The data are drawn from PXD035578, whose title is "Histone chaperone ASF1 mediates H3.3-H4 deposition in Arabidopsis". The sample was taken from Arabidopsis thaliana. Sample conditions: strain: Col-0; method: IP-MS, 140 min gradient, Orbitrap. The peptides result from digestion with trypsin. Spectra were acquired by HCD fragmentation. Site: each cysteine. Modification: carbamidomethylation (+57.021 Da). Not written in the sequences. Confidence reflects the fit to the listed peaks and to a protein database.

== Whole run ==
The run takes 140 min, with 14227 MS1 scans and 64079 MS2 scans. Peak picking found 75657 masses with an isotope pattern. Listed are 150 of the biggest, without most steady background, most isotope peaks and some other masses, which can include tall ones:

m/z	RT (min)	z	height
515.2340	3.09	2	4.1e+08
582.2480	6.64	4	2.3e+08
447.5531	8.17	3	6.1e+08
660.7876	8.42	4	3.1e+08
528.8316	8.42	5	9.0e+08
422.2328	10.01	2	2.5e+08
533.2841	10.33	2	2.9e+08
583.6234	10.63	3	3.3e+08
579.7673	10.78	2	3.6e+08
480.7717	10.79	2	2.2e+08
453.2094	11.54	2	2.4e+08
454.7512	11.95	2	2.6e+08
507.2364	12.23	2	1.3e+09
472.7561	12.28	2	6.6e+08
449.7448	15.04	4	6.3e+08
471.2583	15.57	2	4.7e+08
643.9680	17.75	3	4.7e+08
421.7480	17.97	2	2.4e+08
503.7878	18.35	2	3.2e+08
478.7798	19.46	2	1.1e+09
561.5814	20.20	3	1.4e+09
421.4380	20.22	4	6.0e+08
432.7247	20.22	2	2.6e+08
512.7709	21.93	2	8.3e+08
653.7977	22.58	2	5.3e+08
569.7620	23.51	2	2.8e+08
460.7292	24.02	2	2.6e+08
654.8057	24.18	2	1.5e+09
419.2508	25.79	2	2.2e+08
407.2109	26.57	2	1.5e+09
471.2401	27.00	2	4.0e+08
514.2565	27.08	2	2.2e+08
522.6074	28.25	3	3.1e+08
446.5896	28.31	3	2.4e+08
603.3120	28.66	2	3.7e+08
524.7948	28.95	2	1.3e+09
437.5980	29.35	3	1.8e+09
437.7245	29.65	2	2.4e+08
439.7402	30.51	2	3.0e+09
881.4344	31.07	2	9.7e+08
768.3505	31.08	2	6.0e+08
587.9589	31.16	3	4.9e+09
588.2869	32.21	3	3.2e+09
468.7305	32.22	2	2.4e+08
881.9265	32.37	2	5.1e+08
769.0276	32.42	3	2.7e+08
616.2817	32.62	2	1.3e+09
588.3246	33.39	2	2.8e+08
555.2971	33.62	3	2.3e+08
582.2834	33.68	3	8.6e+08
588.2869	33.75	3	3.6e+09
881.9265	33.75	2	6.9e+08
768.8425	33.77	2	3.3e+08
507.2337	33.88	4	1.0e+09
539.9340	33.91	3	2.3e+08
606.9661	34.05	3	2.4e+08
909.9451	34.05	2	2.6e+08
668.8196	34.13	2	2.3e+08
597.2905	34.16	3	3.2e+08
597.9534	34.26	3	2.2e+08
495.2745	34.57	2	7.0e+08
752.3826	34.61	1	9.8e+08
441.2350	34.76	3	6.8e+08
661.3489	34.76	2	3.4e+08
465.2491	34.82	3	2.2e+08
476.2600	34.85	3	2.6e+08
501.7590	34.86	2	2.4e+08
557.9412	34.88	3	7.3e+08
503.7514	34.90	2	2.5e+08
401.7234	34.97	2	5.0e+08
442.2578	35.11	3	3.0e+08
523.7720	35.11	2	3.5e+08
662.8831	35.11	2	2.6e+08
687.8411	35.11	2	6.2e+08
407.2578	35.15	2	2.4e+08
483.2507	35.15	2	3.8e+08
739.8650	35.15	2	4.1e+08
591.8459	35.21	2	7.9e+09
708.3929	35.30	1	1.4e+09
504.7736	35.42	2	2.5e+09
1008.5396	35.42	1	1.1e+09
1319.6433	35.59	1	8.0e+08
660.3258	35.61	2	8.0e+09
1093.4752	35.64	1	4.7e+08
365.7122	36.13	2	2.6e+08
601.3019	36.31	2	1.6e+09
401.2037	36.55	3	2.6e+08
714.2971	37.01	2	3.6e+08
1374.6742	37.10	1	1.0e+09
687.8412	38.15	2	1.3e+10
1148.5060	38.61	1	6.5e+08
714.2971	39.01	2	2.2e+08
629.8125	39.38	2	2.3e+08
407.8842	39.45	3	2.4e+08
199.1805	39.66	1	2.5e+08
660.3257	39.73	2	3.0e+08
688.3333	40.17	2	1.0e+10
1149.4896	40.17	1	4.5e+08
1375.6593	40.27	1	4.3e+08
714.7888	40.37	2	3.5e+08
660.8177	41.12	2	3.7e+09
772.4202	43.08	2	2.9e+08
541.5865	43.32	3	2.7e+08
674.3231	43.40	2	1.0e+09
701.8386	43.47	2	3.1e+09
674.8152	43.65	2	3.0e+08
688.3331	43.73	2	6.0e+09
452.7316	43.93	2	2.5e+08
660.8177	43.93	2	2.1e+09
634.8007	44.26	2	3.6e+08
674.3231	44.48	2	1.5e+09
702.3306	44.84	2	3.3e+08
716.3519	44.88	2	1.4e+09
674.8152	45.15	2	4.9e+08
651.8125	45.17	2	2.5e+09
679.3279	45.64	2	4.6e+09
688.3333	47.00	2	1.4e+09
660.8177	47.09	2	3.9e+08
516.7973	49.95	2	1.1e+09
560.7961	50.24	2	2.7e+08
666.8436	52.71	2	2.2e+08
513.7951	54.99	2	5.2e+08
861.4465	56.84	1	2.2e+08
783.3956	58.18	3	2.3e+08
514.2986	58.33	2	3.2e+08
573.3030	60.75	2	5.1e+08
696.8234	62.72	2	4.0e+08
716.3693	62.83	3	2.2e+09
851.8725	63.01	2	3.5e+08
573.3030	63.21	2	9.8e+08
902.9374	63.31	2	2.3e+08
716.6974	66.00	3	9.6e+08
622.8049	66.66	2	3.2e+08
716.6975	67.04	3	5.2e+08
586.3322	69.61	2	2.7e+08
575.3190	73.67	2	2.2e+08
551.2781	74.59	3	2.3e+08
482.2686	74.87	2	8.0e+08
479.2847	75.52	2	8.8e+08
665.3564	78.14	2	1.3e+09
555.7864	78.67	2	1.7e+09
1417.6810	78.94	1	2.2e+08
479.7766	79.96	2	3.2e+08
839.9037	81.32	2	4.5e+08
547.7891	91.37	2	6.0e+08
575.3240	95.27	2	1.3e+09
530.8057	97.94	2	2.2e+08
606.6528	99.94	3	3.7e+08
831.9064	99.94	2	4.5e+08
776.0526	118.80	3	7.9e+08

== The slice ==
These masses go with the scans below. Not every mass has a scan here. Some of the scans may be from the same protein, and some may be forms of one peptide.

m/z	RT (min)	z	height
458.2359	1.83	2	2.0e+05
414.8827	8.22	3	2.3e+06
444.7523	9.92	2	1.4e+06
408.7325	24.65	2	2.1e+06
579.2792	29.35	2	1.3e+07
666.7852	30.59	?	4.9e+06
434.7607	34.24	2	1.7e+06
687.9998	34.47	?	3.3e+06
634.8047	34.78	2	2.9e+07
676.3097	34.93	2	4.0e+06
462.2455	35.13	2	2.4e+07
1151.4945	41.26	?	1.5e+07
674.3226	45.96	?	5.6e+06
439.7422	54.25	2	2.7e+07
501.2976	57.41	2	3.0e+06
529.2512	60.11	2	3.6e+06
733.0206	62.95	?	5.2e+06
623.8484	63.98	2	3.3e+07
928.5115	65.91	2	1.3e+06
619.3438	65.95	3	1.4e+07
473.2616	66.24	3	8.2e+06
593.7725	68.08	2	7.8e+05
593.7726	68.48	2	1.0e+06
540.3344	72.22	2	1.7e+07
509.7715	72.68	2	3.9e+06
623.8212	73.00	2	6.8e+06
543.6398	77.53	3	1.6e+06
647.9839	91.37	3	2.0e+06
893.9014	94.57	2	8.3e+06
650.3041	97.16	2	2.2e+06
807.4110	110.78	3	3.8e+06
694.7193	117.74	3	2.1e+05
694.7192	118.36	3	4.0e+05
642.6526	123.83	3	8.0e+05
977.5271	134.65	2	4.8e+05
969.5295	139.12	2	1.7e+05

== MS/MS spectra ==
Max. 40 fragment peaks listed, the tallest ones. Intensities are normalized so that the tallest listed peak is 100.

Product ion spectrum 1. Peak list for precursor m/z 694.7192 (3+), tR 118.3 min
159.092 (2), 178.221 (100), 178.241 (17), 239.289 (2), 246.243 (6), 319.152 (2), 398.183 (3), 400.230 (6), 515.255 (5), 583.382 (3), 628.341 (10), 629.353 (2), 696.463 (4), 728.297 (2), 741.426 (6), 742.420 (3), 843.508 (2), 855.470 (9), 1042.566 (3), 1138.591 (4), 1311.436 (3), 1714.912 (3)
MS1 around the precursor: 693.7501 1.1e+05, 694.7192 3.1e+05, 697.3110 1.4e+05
Leading candidate: KVIEILM(+15.99)TPWNIIDQPR
Probability: 99%
From: Beta-hexosaminidase 3 (HEXO3, Q8L7S6)
Assigned peaks:
628.341 y_5
855.470 y_7
400.230 y_3
741.426 y_6
515.255 y_4
1138.591 y_9
696.463 b_6
583.382 b_5
398.183 PWN internal
159.092 imm W
843.508 b_7

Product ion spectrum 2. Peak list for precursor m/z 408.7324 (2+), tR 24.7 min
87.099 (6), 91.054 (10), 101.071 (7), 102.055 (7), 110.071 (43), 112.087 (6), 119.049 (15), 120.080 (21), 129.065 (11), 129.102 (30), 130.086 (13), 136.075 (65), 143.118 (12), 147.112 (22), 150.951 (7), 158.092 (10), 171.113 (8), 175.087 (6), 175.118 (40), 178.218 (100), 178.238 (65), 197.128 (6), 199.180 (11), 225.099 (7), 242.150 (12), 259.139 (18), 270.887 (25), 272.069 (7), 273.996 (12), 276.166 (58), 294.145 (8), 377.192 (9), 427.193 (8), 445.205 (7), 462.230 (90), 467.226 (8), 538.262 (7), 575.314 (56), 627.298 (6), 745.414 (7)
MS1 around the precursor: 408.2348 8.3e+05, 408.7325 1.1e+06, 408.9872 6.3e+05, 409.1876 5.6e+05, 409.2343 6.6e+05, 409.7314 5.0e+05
Leading candidate: AGLIGETR
Probability: 90%
From: SWI/SNF complex subunit SWI3C (SWI3C, Q9XI07)
Assigned peaks:
462.230 y_4
276.166 y_2
575.314 y_5
175.118 y_1
259.139 y_2-NH3
242.150 b_3
129.065 b_2
158.092 y_1-NH3
445.205 y_4-NH3
101.071 a_2
102.055 imm E
745.414 y_7
112.087 imm R-NH3

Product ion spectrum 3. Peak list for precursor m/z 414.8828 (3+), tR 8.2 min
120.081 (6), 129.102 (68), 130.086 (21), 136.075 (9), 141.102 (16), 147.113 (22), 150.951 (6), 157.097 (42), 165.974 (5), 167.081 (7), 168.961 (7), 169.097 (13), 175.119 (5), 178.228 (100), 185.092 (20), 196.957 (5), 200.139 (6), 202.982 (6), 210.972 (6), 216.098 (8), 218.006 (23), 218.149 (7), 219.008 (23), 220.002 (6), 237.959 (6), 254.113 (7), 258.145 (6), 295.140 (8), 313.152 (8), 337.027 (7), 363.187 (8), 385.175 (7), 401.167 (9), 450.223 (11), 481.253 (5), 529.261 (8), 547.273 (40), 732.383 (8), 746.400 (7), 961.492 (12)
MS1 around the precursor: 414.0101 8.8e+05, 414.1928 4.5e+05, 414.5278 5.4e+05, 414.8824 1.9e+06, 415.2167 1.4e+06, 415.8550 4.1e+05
Leading candidate: KGIEHHHQEK
Probability: 60%
From: DUF241 domain protein, putative (DUF241) (At4g35720, O81803), if the peptide is right
Assigned peaks:
129.102 y_1-H2O
147.113 y_1
130.086 y_1-NH3
141.102 b_3-H2O^2
169.097 b_2-NH3
529.261 y_8^2
258.145 y_2-H2O

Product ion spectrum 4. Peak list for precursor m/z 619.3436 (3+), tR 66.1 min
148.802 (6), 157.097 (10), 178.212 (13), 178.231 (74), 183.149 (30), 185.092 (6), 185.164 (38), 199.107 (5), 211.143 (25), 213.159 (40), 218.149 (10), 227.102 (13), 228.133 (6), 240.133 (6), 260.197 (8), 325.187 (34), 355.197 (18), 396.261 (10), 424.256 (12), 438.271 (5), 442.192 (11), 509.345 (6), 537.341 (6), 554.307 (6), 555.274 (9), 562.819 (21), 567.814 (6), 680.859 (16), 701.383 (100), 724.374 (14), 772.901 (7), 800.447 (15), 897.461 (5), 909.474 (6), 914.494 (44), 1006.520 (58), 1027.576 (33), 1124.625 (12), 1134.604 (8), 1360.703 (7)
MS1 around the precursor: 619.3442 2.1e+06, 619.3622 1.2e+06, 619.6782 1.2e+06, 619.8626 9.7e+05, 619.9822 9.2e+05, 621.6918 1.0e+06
Leading candidate: LVVPSPEKPSYAQLEAK
Probability: 99%
From: Beta-hexosaminidase 3 (HEXO3, Q8L7S6)
Assigned peaks:
1006.520 y_9
213.159 b_2
185.164 a_2
355.197 PEK internal
680.859 y_12^2
724.374 y_13^2
218.149 y_2
1134.604 y_10
1360.703 y_12
772.901 y_14^2
909.474 y_8
567.814 y_10^2
Probable second peptide in the scan: IPLNVPSQELK (2+, m/z 619.36): b_2 211.143, y_2 260.197, b_4 438.271, b_5 537.341, y_6 701.383, y_7 800.447, y_8 914.494, y_9 1027.576, y_10 1124.625

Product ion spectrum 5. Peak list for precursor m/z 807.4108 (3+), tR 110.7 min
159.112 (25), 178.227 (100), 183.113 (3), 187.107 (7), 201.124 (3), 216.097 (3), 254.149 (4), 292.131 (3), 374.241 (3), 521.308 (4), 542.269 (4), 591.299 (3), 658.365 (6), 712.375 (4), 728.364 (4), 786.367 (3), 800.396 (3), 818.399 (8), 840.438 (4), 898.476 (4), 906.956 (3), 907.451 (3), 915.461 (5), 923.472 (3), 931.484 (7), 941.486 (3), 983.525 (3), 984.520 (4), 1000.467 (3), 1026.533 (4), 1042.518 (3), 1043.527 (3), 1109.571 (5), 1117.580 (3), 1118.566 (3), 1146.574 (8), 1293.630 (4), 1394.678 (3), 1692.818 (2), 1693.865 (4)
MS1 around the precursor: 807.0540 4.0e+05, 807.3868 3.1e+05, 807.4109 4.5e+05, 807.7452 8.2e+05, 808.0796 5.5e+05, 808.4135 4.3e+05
Leading candidate: SVYGALHGLQTFSQLCHFNLK
Probability: 99%
From: Beta-hexosaminidase 3 (HEXO3, Q8L7S6)
Assigned peaks:
159.112 a_2
1146.574 y_9
818.399 y_6
931.484 y_7
187.107 b_2
658.365 y_5
1109.571 b_11-H2O
915.461 y_15^2
898.476 b_9
1293.630 y_10
728.364 b_7
1026.533 b_10
521.308 y_4
1043.527 y_8-NH3 isotope
1394.678 y_11
374.241 y_3
907.451 y_15-NH3^2 isotope
1117.580 y_19^2
292.131 YGA internal
1042.518 y_8-NH3
906.956 y_15-NH3^2

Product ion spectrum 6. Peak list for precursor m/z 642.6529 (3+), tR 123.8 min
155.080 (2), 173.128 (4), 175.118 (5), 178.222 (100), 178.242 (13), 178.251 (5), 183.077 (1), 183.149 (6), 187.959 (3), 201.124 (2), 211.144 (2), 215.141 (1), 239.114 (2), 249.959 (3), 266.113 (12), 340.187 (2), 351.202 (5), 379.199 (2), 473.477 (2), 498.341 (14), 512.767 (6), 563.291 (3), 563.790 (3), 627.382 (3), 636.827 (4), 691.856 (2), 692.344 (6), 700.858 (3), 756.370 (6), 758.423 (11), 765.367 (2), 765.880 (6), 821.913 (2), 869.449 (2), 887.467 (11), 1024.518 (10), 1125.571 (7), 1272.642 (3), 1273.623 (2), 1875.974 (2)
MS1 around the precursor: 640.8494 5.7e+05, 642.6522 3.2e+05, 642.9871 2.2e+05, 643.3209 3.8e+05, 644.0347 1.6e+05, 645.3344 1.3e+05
Leading candidate: EGPLEQFTHEMEPLLR
Probability: 99%
From: Ribosome assembly factor mrt4 (RDP1, Q94AK8)
Assigned peaks:
498.341 y_4
266.113 b_3-H2O
887.467 y_7
758.423 y_6
1024.518 y_8
1125.571 y_9
512.767 y_8^2
183.149 PL-CO internal
756.370 y_12-H2O^2
692.344 y_11-NH3^2
175.118 y_1
636.827 y_10^2
627.382 y_5
700.858 y_11^2
563.790 y_9^2 isotope
563.291 y_9^2
1272.642 y_10
239.114 TH internal
821.913 y_13^2
691.856 y_11-H2O^2
340.187 PLE internal
211.144 PL internal
869.449 y_7-H2O
765.367 y_12^2
155.080 GP internal
379.199 b_4-H2O

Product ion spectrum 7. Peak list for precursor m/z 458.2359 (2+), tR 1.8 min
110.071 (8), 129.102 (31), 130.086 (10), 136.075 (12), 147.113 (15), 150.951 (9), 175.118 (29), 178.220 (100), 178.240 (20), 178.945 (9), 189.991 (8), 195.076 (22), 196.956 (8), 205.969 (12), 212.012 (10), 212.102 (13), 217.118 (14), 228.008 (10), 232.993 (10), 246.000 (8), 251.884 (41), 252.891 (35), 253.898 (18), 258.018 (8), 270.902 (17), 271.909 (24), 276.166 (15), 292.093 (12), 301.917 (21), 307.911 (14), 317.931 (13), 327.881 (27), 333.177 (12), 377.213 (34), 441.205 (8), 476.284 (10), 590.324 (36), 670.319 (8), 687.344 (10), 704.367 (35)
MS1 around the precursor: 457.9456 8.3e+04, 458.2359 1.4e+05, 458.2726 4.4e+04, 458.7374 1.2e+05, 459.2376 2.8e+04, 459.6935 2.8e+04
Leading candidate: NPNNVTTR
Probability: 99%
From: Beta-hexosaminidase 3 (HEXO3, Q8L7S6)
Assigned peaks:
590.324 y_5
704.367 y_6
377.213 y_3
175.118 y_1
195.076 b_2-NH3
276.166 y_2
212.102 b_2
476.284 y_4
687.344 y_6-NH3

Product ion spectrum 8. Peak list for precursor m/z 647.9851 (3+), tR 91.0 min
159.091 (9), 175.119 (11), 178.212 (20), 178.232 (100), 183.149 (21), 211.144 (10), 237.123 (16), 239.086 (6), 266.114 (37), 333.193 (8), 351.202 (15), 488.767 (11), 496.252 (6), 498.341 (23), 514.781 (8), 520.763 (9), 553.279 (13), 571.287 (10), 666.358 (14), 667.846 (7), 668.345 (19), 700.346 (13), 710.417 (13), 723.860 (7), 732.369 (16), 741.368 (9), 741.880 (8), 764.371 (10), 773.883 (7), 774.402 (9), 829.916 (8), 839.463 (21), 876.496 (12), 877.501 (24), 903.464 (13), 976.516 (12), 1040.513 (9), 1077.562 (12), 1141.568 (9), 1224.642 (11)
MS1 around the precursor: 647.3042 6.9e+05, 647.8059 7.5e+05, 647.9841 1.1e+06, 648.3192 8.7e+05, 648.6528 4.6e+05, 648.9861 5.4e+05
Compared with scan 6, the neutral mass is about 16.00 Da heavier. The peaks in common include scan 6's y_1 and y_4. Shifted by that mass, divided by the ion's charge: scan 6's y_7 to 903.464, y_8 to 1040.513, y_8^2 to 520.763, y_9 to 1141.568, y_9^2 to 571.287.
Leading candidate: EGPLEQFTHEM(+15.99)EPLLR
Probability: 90%
From: Ribosome assembly factor mrt4 (RDP1, Q94AK8)
Assigned peaks:
266.114 b_3-H2O
498.341 y_4
839.463 y_7-CH4SO
700.346 y_11-NH3^2
710.417 y_6-CH4SO
903.464 y_7
976.516 y_8-CH4SO
1077.562 y_9-CH4SO
175.119 y_1
488.767 y_8-CH4SO^2
1224.642 y_10-CH4SO
571.287 y_9^2
764.371 y_12-H2O^2
1040.513 y_8
1141.568 y_9
520.763 y_8^2
829.916 y_13^2

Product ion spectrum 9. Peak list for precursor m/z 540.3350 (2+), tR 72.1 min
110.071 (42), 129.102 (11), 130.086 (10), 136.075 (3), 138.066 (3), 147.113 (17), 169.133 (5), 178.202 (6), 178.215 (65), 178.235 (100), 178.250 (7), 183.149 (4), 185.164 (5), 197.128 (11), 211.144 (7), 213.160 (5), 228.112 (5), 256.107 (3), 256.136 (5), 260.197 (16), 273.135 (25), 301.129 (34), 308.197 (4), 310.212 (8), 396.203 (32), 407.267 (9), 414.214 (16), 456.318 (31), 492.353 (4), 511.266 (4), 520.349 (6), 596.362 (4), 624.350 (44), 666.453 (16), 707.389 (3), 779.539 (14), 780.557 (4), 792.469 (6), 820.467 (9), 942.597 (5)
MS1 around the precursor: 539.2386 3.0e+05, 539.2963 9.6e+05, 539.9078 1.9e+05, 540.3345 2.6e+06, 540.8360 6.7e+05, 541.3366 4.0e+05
Leading candidate: HYLPLPVIK
Probability: 99%
From: Beta-hexosaminidase 3 (HEXO3, Q8L7S6)
Assigned peaks:
624.350 b_5
110.071 imm H
301.129 b_2
396.203 b_3-H2O
456.318 y_4
273.135 a_2
147.113 y_1
414.214 b_3
260.197 y_2
666.453 y_6
779.539 y_7
197.128 PV internal
129.102 y_1-H2O
130.086 y_1-NH3
820.467 b_7
407.267 PLPV internal
310.212 LPV internal
211.144 LP internal
520.349 PLPVI internal
185.164 VI-CO internal
169.133 PV-CO internal
213.160 VI internal
256.136 b_4^2
942.597 y_8
183.149 LP-CO internal
511.266 b_4
308.197 PLP internal
136.075 imm Y

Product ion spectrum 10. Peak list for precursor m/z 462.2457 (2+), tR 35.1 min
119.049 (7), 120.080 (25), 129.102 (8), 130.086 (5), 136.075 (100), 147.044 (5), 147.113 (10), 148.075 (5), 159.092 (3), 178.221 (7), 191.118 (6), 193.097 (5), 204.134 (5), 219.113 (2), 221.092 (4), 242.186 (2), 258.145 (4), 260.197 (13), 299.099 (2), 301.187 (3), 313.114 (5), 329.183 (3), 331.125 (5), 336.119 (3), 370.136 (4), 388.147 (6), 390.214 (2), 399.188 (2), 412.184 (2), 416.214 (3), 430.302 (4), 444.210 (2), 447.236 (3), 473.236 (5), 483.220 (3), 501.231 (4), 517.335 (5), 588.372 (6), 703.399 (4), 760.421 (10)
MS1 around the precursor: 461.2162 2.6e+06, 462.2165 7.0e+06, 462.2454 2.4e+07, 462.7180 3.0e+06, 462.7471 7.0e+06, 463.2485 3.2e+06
Leading candidate: YGDASGILK
Probability: 99%
From: Beta-hexosaminidase 3 (HEXO3, Q8L7S6)
Assigned peaks:
136.075 imm Y
260.197 y_2
760.421 y_8
147.113 y_1
129.102 y_1-H2O
588.372 y_6
130.086 y_1-NH3
331.125 GDAS internal
193.097 a_2
517.335 y_5
258.145 SGI internal
430.302 y_4
221.092 b_2
703.399 y_7
336.119 b_3
329.183 ASGI internal
242.186 y_2-H2O

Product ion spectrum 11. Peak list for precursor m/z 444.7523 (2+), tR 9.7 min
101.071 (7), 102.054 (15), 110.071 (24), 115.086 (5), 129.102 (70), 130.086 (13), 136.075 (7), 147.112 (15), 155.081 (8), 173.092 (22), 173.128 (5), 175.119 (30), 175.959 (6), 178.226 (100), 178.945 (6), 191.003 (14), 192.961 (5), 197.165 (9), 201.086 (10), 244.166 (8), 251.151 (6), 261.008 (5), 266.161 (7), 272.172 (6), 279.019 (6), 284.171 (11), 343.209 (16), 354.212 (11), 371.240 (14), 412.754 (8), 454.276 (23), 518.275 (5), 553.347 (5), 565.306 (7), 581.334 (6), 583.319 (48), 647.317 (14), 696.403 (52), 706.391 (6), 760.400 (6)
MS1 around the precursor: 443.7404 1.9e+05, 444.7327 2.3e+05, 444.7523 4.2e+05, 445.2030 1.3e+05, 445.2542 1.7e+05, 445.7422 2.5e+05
Leading candidate: KLEM(+15.99)PVR
Probability: 85%
From: Ribosome assembly factor mrt4 (RDP1, Q94AK8)
Assigned peaks:
696.403 y_6-CH4SO
583.319 y_5-CH4SO
175.119 y_1
454.276 y_4-CH4SO
102.054 imm E
371.240 y_3
647.317 y_5
354.212 y_3-NH3
412.754 p-CH4SO^2
760.400 y_6

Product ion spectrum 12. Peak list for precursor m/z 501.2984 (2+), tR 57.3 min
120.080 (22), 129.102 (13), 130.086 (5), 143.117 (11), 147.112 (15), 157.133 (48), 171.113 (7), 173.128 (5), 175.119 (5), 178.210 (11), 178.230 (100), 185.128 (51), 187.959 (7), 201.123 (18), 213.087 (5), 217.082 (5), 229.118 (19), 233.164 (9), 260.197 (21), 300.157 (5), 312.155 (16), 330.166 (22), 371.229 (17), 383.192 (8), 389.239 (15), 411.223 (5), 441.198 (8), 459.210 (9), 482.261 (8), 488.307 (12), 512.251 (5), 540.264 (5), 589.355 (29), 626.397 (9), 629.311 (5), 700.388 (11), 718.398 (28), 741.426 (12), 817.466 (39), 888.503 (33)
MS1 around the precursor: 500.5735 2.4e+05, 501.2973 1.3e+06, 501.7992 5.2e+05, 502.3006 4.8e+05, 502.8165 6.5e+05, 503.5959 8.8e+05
Leading candidate: IAVETVELK
Probability: 99%
From: Ribosome assembly factor mrt4 (RDP1, Q94AK8)
Assigned peaks:
185.128 b_2
157.133 a_2
817.466 y_7
888.503 y_8
589.355 y_5
718.398 y_6
330.166 VET internal
260.197 y_2
229.118 VE internal
201.123 TV internal
371.229 y_3-H2O
312.155 VET-H2O internal
147.112 y_1
389.239 y_3
129.102 y_1-H2O
488.307 y_4
143.117 AV-CO internal
700.388 y_6-H2O
459.210 ETVE internal
171.113 AV internal
173.128 TV-CO internal
300.157 AVE internal
130.086 y_1-NH3

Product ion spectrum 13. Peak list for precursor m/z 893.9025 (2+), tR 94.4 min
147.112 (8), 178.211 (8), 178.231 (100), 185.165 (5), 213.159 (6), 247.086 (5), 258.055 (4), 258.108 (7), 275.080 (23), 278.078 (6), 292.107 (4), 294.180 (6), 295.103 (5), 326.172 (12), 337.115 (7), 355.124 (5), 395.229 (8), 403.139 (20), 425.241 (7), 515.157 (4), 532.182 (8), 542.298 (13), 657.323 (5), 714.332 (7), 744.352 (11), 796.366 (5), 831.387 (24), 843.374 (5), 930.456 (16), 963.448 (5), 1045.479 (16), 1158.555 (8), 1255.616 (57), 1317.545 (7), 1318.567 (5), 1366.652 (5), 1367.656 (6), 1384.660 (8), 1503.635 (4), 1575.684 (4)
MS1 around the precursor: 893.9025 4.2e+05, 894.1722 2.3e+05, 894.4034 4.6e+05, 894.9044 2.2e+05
Leading candidate: NCQEPLDVSSDFTFK
Probability: 99%
From: Beta-hexosaminidase 3 (HEXO3, Q8L7S6)
Assigned peaks:
1255.616 y_11
831.387 y_7
275.080 b_2
403.139 b_3
930.456 y_8
1045.479 y_9
542.298 y_4
326.172 PLD internal
744.352 y_6
1158.555 y_10
532.182 b_4
395.229 y_3
1384.660 y_12
147.112 y_1
258.108 QE internal
425.241 PLDV internal
1367.656 y_12-H2O isotope
294.180 y_2
1366.652 y_12-H2O
657.323 y_5
247.086 a_2
258.055 b_2-NH3
515.157 b_4-NH3

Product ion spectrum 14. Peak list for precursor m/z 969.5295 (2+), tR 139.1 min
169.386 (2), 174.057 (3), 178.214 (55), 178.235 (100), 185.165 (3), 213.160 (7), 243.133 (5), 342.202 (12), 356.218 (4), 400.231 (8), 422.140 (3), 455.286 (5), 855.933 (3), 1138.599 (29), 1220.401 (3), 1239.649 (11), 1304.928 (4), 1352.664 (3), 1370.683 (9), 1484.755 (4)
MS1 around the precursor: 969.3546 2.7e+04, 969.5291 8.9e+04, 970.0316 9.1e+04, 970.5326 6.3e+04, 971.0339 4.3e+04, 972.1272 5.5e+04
Leading candidate: VIEILMTPWNIIDQPR
Probability: 90%
From: Beta-hexosaminidase 3 (HEXO3, Q8L7S6)
Assigned peaks:
1138.599 y_9
342.202 b_3
1239.649 y_10
1370.683 y_11
400.231 y_3
213.160 b_2
455.286 b_4
356.218 IEI internal
185.165 a_2

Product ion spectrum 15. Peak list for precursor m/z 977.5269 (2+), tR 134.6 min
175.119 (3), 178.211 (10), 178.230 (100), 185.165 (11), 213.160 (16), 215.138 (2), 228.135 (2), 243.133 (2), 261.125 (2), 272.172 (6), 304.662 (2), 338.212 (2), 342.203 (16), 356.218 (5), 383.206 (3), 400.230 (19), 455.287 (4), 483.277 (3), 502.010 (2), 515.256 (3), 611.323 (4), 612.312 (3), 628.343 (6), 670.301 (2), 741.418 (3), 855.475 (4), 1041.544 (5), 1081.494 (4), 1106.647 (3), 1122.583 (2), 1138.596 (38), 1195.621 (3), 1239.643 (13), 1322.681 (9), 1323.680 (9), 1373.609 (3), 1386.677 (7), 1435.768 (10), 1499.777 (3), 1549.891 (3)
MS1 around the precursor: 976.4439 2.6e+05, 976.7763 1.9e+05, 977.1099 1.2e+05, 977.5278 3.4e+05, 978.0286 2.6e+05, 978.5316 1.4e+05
Relative to scan 14, this peptide measures about 15.99 Da heavier. Shared peaks include scan 14's b_2, b_3, b_4, y_3, y_9 and y_10. Shifted by that mass: scan 14's y_11 to 1386.677.
Leading candidate: VIEILM(+15.99)TPWNIIDQPR
Probability: 99%
From: Beta-hexosaminidase 3 (HEXO3, Q8L7S6)
Assigned peaks:
1138.596 y_9
400.230 y_3
213.160 b_2
342.203 b_3
1239.643 y_10
185.165 a_2
1435.768 y_12-CH4SO
1323.680 y_11-CH4SO isotope
1322.681 y_11-CH4SO
1386.677 y_11
628.343 y_5
272.172 y_2
1041.544 y_8
356.218 IEI internal
455.287 b_4
855.475 y_7
611.323 y_5-NH3
1499.777 y_12
515.256 y_4
1195.621 b_10-H2O
175.119 y_1
383.206 y_3-NH3
741.418 y_6
261.125 LM(+15.99) internal
243.133 IE internal
215.138 IE-CO internal
228.135 NI internal

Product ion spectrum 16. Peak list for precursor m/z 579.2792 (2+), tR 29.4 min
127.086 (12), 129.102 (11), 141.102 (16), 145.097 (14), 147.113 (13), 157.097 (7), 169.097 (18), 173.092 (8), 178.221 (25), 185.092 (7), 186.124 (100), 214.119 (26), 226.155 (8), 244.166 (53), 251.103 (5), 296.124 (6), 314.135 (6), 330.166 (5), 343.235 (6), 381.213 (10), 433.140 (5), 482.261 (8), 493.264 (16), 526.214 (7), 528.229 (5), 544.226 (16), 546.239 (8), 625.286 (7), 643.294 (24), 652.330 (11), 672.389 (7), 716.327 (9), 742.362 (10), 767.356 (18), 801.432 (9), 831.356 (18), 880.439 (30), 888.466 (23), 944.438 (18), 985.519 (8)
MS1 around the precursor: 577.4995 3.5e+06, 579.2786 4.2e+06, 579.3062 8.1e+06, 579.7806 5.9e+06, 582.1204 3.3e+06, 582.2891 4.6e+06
Leading candidate: NVIDSM(+15.99)TYAK
Probability: 99%
From: Beta-hexosaminidase 3 (HEXO3, Q8L7S6)
Assigned peaks:
186.124 a_2
880.439 y_8-CH4SO
214.119 b_2
767.356 y_7-CH4SO
944.438 y_8
831.356 y_7
147.113 y_1
129.102 y_1-H2O
652.330 y_6-CH4SO
381.213 y_3
716.327 y_6
482.261 y_4
Probable second peptide in the scan: ATPSETEVVPK (2+, m/z 579.31): b_2 173.092, y_2 244.166, y_3 343.235, y_6 672.389, y_7 801.432, y_8 888.466, y_9 985.519

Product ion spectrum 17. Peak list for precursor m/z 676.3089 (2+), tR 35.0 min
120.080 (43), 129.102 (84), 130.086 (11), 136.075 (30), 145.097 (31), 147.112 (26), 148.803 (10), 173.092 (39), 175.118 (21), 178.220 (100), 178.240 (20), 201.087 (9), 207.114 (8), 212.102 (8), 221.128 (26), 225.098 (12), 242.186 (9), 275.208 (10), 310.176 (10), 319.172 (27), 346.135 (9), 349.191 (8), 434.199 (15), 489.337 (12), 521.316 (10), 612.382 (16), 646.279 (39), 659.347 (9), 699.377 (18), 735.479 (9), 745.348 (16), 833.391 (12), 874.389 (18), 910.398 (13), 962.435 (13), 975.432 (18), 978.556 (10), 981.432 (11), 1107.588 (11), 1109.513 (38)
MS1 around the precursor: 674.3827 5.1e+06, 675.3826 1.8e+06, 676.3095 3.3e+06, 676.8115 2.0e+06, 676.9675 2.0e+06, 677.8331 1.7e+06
Leading candidate: TFQTEVPDDGSR
Probability: 99%
From: SFR19-like C-terminal domain-containing protein (AN1_LOCUS14176, A0A654FHZ1)
Assigned peaks:
120.080 imm F
646.279 y_6
319.172 y_3
221.128 a_2
175.118 y_1
975.432 y_9
874.389 y_8
745.348 y_7
434.199 y_4
349.191 a_3

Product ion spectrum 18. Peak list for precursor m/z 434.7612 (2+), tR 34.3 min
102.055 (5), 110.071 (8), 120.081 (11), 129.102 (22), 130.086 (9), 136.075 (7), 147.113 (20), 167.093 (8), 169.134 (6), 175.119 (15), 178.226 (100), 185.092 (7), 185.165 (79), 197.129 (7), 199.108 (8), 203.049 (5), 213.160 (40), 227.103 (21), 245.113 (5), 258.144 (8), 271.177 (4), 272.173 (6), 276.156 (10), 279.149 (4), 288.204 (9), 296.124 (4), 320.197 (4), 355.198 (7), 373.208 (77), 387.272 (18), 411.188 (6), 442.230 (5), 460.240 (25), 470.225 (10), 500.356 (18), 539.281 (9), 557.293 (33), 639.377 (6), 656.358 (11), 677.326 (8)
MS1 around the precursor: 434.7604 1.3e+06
Relative to scan 4, the neutral mass is about 987.50 Da lighter. The peaks in common include that scan's b_2. Moved by the same mass, divided by the ion's charge: that scan's y_12 to 373.208 (y_3 here), y_14^2 to 279.149 (y_5^2 here).
Leading candidate: LVVPSPEK
Probability: 99%
From: Beta-hexosaminidase 3 (HEXO3, Q8L7S6)
Assigned peaks:
185.165 a_2
373.208 y_3
213.160 b_2
557.293 y_5
460.240 y_4
129.102 y_1-H2O
227.103 PE internal
147.113 y_1
656.358 y_6
276.156 y_2
130.086 y_1-NH3
539.281 y_5-H2O
199.108 PE-CO internal
258.144 y_2-H2O
185.092 PS internal
355.198 y_3-H2O
197.129 VP internal
169.134 VP-CO internal
411.188 PSPE internal
102.055 imm E
442.230 y_4-H2O
279.149 y_5^2

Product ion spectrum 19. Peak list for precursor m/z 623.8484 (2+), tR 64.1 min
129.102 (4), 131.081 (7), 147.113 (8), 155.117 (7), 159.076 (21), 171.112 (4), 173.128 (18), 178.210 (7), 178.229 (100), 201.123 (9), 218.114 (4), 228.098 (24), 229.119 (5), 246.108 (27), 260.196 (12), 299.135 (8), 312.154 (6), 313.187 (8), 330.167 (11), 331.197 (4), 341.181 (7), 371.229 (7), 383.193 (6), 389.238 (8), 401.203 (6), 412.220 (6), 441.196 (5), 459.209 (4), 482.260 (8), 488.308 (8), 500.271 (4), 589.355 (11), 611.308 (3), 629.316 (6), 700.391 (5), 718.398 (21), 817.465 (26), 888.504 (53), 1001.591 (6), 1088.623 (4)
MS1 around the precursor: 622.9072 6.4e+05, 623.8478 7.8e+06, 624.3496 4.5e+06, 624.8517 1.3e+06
Compared with scan 12, the neutral mass is about 245.10 Da heavier. Shared peaks include scan 12's y_1, y_2, y_3, y_4, y_5, y_6, y_7 and y_8.
Leading candidate: TGSIAVETVELK
Probability: 99%
From: Ribosome assembly factor mrt4 (RDP1, Q94AK8)
Assigned peaks:
888.504 y_8
246.108 b_3
817.465 y_7
228.098 b_3-H2O
159.076 b_2
718.398 y_6
173.128 SI-CO internal
260.196 y_2
589.355 y_5
330.167 VET internal
201.123 SI internal
389.238 y_3
488.308 y_4
147.113 y_1
371.229 y_3-H2O
131.081 a_2
341.181 b_4-H2O
1001.591 y_9
312.154 VET-H2O internal
401.203 AVET internal
412.220 b_5-H2O
229.119 VE internal
700.391 y_6-H2O
129.102 y_1-H2O
1088.623 y_10
459.209 ETVE internal
218.114 a_3
171.112 AV internal

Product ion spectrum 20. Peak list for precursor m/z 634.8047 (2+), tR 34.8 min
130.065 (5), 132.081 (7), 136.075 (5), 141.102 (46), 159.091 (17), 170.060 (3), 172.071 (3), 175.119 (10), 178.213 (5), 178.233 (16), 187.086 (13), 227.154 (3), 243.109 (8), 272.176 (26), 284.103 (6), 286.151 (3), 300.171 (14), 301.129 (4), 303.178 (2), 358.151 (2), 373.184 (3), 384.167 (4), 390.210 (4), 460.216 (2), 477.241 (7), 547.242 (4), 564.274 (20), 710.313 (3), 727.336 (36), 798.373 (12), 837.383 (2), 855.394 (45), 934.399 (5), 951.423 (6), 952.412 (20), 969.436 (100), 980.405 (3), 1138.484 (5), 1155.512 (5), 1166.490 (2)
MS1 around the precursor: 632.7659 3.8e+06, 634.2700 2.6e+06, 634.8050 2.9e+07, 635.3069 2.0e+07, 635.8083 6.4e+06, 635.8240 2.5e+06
Leading candidate: LWNGAYSSSQR
Probability: 99%
From: Beta-hexosaminidase 3 (HEXO3, Q8L7S6)
Assigned peaks:
969.436 y_9
855.394 y_8
727.336 y_6
272.176 a_2
564.274 y_5
952.412 y_9-NH3
159.091 imm W
300.171 b_2
798.373 y_7
175.119 y_1
243.109 NGA internal
477.241 y_4
951.423 y_9-H2O
136.075 imm Y
1138.484 y_10-NH3
1155.512 y_10
301.129 WN internal
390.210 y_3
547.242 y_5-NH3
172.071 NG internal
286.151 y_2-NH3
373.184 y_3-NH3
710.313 y_6-NH3
358.151 WNG internal
460.216 y_4-NH3
837.383 y_8-H2O
303.178 y_2

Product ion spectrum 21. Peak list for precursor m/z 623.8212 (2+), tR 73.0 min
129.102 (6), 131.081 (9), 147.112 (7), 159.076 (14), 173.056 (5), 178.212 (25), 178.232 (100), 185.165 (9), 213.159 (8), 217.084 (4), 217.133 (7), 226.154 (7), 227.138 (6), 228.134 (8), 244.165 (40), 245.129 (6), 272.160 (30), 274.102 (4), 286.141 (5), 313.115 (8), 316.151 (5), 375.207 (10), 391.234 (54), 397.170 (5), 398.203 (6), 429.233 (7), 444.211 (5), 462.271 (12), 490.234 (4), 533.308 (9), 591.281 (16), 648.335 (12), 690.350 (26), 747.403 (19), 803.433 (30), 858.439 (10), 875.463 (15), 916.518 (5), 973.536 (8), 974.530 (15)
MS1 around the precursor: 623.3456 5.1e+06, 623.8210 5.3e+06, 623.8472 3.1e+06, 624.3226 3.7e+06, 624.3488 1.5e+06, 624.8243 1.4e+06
Leading candidate: GDTGLLVTDMPK
Probability: 99%
From: Ribosome assembly factor mrt4 (RDP1, Q94AK8)
Assigned peaks:
244.165 y_2
803.433 y_7
690.350 y_6
591.281 y_5
375.207 y_3
973.536 y_9
313.115 b_4-H2O
147.112 y_1
429.233 LVTD internal
226.154 y_2-H2O
227.138 y_2-NH3
129.102 y_1-H2O
444.211 b_5
916.518 y_8
316.151 VTD internal
173.056 b_2
274.102 b_3
490.234 y_4
Probable second peptide in the scan: SAIVQVDAAPFK (2+, m/z 623.35): b_2 159.076, b_3 272.160, y_3 391.234, y_4 462.271, y_5 533.308, y_6 648.335, y_7 747.403, y_8 875.463, y_9 974.530

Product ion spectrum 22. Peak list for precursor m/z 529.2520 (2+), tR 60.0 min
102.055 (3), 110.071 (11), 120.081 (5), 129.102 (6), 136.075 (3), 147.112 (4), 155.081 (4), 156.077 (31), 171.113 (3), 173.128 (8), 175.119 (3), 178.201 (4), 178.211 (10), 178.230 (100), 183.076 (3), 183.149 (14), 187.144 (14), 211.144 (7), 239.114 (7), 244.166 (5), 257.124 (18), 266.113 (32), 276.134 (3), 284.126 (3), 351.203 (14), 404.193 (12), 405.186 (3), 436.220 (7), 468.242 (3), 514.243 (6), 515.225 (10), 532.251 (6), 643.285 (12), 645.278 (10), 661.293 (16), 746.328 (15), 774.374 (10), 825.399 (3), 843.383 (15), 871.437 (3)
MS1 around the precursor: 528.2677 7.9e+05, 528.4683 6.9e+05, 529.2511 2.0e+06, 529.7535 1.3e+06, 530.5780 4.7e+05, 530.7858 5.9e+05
Against scan 6, this peptide measures about 868.45 Da lighter. Moved by the same mass: scan 6's y_8 to 156.077 (y_1 here), y_9 to 257.124 (y_2 here), y_10 to 404.193 (y_3 here).
Leading candidate: EGPLEQFTH
Probability: 99%
From: Ribosome assembly factor mrt4 (RDP1, Q94AK8)
Assigned peaks:
266.113 b_3-H2O
156.077 y_1
257.124 y_2
661.293 y_5
183.149 PL-CO internal
404.193 y_3
643.285 y_5-H2O
110.071 imm H
515.225 y_4-NH3
774.374 y_6
211.144 PL internal
436.220 y_7^2
239.114 y_2-H2O
532.251 y_4
514.243 y_4-H2O
120.081 imm F
155.081 GP internal
102.055 a_1
284.126 b_3
276.134 QF internal
468.242 PLEQ internal
871.437 y_7

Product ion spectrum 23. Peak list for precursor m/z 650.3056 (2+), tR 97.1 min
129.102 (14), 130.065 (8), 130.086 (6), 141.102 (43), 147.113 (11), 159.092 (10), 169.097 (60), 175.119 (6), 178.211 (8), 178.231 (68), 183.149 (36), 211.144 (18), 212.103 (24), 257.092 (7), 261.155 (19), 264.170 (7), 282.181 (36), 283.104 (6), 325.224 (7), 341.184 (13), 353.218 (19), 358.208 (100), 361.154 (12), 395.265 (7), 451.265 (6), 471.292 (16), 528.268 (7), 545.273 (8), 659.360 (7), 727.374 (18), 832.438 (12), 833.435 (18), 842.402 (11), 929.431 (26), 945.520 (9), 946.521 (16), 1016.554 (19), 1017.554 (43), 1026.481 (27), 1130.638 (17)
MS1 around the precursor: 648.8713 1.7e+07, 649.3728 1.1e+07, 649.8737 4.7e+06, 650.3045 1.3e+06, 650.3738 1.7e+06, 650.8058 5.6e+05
Leading candidate: WSPSDFELYR
Probability: 90%
From: Ribosome assembly factor mrt4 (RDP1, Q94AK8)
Assigned peaks:
1026.481 y_8
929.431 y_7
727.374 y_5
842.402 y_6
159.092 imm W
175.119 y_1
451.265 y_3
Probable second peptide in the scan: APIALCSLLPNK (2+, m/z 648.87): y_1 147.113, b_2 169.097, y_2 261.155, b_3 282.181, b_4 353.218, y_3 358.208, y_4 471.292

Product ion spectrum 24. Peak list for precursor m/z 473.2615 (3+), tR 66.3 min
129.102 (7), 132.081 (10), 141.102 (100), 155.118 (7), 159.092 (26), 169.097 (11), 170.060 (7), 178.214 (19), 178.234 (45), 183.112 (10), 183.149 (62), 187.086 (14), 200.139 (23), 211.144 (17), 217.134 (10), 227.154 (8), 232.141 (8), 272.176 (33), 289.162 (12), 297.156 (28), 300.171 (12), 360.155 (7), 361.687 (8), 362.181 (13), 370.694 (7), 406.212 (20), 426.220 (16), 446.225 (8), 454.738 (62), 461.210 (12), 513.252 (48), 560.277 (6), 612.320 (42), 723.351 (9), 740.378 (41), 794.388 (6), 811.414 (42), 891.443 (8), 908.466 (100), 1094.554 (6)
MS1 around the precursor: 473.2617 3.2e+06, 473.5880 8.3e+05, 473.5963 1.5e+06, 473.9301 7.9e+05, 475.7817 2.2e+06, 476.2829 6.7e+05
Leading candidate: IWPLPAQVSHGGR
Probability: 99%
From: Beta-hexosaminidase 3 (HEXO3, Q8L7S6)
Assigned peaks:
908.466 y_9
141.102 PA-CO internal
454.738 y_9^2
183.149 PL-CO internal
513.252 y_5
612.320 y_6
811.414 y_8
740.378 y_7
272.176 a_2
297.156 PAQ internal
159.092 imm W
406.212 y_8^2
211.144 PL internal
426.220 y_4
362.181 y_7-NH3^2
289.162 y_3
300.171 b_2
169.097 PA internal
723.351 y_7-NH3
232.141 y_2
891.443 y_9-NH3
361.687 y_7-H2O^2
446.225 y_9-NH3^2
370.694 y_7^2
794.388 y_8-NH3

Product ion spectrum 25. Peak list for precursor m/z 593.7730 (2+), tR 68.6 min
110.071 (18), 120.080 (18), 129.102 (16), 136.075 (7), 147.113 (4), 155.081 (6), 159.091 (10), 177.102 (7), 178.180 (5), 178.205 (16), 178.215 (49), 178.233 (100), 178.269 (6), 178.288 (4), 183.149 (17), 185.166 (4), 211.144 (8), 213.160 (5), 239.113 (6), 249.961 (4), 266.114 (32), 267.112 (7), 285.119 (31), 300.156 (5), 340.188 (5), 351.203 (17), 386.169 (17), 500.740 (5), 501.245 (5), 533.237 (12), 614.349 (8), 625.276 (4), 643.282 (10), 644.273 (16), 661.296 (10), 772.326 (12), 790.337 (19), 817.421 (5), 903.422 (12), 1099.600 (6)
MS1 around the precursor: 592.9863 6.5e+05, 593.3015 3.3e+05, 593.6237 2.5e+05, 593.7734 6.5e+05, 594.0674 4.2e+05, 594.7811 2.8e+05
Relative to scan 22, this peptide measures about 129.04 Da heavier. Moved by the same mass: that scan's y_1 to 285.119 (y_2 here), y_2 to 386.169 (y_3 here), y_3 to 533.237 (y_4 here), y_4 to 661.296 (y_5 here), y_5 to 790.337 (y_6 here).
Leading candidate: EGPLEQFTHE
Probability: 99%
From: Ribosome assembly factor mrt4 (RDP1, Q94AK8)
Assigned peaks:
266.114 b_3-H2O
285.119 y_2
790.337 y_6
110.071 imm H
120.080 imm F
386.169 y_3
183.149 PL-CO internal
644.273 y_5-NH3
903.422 y_7
772.326 y_6-H2O
533.237 y_4
643.282 y_5-H2O
661.296 y_5
211.144 PL internal
267.112 y_2-H2O
155.081 GP internal
239.113 TH internal
340.188 PLE internal
501.245 y_8^2 isotope
500.740 y_8^2

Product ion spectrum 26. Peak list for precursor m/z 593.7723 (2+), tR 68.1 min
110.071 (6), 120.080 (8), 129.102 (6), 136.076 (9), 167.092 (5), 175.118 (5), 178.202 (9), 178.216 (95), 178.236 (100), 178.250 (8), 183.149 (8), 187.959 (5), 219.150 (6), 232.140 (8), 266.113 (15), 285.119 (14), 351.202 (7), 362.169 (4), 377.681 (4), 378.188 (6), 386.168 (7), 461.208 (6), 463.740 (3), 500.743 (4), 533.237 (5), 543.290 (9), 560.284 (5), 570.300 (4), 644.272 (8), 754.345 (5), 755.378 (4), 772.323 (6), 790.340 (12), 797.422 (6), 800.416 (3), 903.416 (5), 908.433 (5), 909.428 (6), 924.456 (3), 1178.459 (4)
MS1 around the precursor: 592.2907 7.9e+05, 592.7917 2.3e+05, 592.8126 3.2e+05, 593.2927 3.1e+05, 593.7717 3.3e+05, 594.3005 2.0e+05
The same precursor as scan 25 and at about the same time. Recurring here: scan 25's y_2, y_3, y_4, y_6, y_7 and y_8^2.
Leading candidate: EGPLEQFTHE
Probability: 99%
From: Ribosome assembly factor mrt4 (RDP1, Q94AK8)
Assigned peaks:
266.113 b_3-H2O
285.119 y_2
790.340 y_6
120.080 imm F
644.272 y_5-NH3
386.168 y_3
110.071 imm H
772.323 y_6-H2O
533.237 y_4
903.416 y_7
500.743 y_8^2

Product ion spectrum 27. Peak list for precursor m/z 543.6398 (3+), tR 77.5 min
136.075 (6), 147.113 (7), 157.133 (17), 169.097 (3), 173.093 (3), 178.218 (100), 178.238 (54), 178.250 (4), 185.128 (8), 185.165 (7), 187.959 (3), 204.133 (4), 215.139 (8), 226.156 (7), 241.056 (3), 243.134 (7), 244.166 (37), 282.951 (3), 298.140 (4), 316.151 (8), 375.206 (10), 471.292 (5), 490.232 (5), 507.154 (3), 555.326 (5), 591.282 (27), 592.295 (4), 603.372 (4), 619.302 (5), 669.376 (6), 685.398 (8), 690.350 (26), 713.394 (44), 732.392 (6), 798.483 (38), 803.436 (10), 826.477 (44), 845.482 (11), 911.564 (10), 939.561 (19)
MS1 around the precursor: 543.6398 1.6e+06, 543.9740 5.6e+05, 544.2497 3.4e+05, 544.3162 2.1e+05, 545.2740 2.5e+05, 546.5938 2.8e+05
Against scan 21, the neutral mass is about 382.27 Da heavier. Shared peaks include that scan's y_1, y_2, y_3, y_4, y_5, y_6 and y_7. Shifted by that mass: that scan's b_2 to 555.326 (b_5 here), b_5 to 826.477 (b_8 here).
Leading candidate: LLRGDTGLLVTDMPK
Probability: 99%
From: Ribosome assembly factor mrt4 (RDP1, Q94AK8)
Assigned peaks:
713.394 b_7
826.477 b_8
798.483 a_8
244.166 y_2
591.282 y_5
690.350 y_6
939.561 b_9
803.436 y_7
911.564 a_9
375.206 y_3
685.398 a_7
316.151 VTD internal
147.113 y_1
226.156 y_2-H2O
555.326 b_5
490.232 y_4
298.140 VTD-H2O internal

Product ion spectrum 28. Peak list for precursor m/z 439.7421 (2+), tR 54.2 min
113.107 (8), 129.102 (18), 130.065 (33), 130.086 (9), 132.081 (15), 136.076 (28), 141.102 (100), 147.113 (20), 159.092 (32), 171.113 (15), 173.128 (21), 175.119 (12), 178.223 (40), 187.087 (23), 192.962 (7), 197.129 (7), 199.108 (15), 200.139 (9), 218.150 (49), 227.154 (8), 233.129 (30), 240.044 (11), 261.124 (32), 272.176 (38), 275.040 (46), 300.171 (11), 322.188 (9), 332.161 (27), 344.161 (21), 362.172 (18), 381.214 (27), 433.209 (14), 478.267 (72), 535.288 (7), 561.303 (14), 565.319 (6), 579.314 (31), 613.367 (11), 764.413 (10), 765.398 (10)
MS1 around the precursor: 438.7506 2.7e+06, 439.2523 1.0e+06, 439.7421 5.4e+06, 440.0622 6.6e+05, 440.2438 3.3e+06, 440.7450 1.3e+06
Leading candidate: LWTPYAK
Probability: 99%
From: Beta-hexosaminidase 3 (HEXO3, Q8L7S6)
Assigned peaks:
478.267 y_4
218.150 y_2
272.176 a_2
159.092 imm W
579.314 y_5
136.076 imm Y
381.214 y_3
332.161 PYA internal
344.161 TPY-H2O internal
147.113 y_1
362.172 TPY internal
129.102 y_1-H2O
433.209 TPYA internal
561.303 y_5-H2O
300.171 b_2
765.398 y_6
200.139 y_2-H2O
130.086 y_1-NH3

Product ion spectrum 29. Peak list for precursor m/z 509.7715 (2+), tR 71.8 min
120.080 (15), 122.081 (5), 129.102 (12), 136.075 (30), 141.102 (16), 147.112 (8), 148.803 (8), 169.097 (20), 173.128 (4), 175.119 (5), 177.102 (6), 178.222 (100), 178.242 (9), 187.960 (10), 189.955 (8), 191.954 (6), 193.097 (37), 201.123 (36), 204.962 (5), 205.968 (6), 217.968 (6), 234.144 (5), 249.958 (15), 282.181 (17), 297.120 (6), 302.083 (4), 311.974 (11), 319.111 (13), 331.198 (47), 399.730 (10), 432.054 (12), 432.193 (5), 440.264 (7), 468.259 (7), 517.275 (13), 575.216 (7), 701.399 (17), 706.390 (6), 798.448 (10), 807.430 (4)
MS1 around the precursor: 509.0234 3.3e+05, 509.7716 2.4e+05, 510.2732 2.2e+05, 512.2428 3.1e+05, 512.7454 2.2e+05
Leading candidate: GYPALWPSK
Probability: 99%
From: Beta-hexosaminidase 3 (HEXO3, Q8L7S6)
Assigned peaks:
331.198 y_3
193.097 a_2
136.075 imm Y
282.181 PAL internal
701.399 y_6
517.275 y_4
129.102 y_1-H2O
798.448 y_7
399.730 y_7^2
147.112 y_1
468.259 PALW internal
234.144 y_2

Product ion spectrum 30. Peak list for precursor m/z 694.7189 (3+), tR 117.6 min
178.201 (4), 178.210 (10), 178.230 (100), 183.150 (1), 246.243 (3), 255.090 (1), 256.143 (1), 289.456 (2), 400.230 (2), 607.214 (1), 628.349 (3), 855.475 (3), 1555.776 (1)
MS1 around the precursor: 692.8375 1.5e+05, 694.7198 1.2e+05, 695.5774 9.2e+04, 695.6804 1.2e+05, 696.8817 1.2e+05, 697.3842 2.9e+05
Same precursor as scan 1. Recurring here: scan 1's y_3, y_5 and y_7.
Leading candidate: KVIEILM(+15.99)TPWNIIDQPR
Probability: 60%
From: Beta-hexosaminidase 3 (HEXO3, Q8L7S6), if the peptide is right
Assigned peaks:
628.349 y_5
855.475 y_7
400.230 y_3

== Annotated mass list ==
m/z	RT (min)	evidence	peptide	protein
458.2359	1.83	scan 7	NPNNVTTR	HEXO3
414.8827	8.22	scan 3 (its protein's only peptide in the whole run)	KGIEHHHQEK (uncertain)	DUF241 domain protein, putative (DUF241) (O81803), if the peptide is right (rests on one peptide)
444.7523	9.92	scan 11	KLEM(+15.99)PVR	RDP1
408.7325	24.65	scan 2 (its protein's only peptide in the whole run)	AGLIGETR	SWI3C (rests on one peptide)
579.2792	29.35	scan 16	NVIDSM(+15.99)TYAK	HEXO3
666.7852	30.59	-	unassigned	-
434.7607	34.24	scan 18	LVVPSPEK	HEXO3
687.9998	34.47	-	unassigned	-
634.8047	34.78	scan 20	LWNGAYSSSQR	HEXO3
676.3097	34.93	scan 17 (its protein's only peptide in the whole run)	TFQTEVPDDGSR	SFR19-like C-terminal domain-containing protein (A0A654FHZ1) (rests on one peptide)
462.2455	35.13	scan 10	YGDASGILK	HEXO3
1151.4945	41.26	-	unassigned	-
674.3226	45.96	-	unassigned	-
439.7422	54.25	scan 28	LWTPYAK	HEXO3
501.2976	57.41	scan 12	IAVETVELK	RDP1
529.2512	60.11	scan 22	EGPLEQFTH	RDP1
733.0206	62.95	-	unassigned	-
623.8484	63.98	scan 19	TGSIAVETVELK	RDP1
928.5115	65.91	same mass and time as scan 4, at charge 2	LVVPSPEKPSYAQLEAK	HEXO3
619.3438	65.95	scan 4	LVVPSPEKPSYAQLEAK	HEXO3
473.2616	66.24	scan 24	IWPLPAQVSHGGR	HEXO3
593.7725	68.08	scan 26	EGPLEQFTHE	RDP1
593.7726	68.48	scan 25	EGPLEQFTHE	RDP1
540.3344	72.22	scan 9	HYLPLPVIK	HEXO3
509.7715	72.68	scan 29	GYPALWPSK	HEXO3
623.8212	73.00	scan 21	GDTGLLVTDMPK	RDP1
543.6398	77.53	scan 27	LLRGDTGLLVTDMPK	RDP1
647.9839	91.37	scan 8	EGPLEQFTHEM(+15.99)EPLLR	RDP1
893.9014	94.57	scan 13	NCQEPLDVSSDFTFK	HEXO3
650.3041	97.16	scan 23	WSPSDFELYR	RDP1
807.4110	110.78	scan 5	SVYGALHGLQTFSQLCHFNLK	HEXO3
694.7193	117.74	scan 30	KVIEILM(+15.99)TPWNIIDQPR (uncertain)	HEXO3, if the peptide is right
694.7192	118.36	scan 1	KVIEILM(+15.99)TPWNIIDQPR	HEXO3
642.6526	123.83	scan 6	EGPLEQFTHEMEPLLR	RDP1
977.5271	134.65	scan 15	VIEILM(+15.99)TPWNIIDQPR	HEXO3
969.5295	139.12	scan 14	VIEILMTPWNIIDQPR	HEXO3

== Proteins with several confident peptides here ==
- Scans 1, 4, 5, 7, 9, 10, 13, 14, 15, 16, 18, 20, 24, 28 and 29: 14 peptides of Beta-hexosaminidase 3 (HEXO3, Q8L7S6). These scans cover residues 34-46, 63-71, 126-163, 165-181, 194-212, 236-246, 282-305, 483-489 and 493-500 of its 535 residues. Scan 30 may belong here too.
- Scans 6, 8, 11, 12, 19, 21, 22, 23, 25, 26 and 27: 9 peptides of Ribosome assembly factor mrt4 (RDP1, Q94AK8). These scans cover residues 96-110, 128-162 and 209-218 of its 235 residues.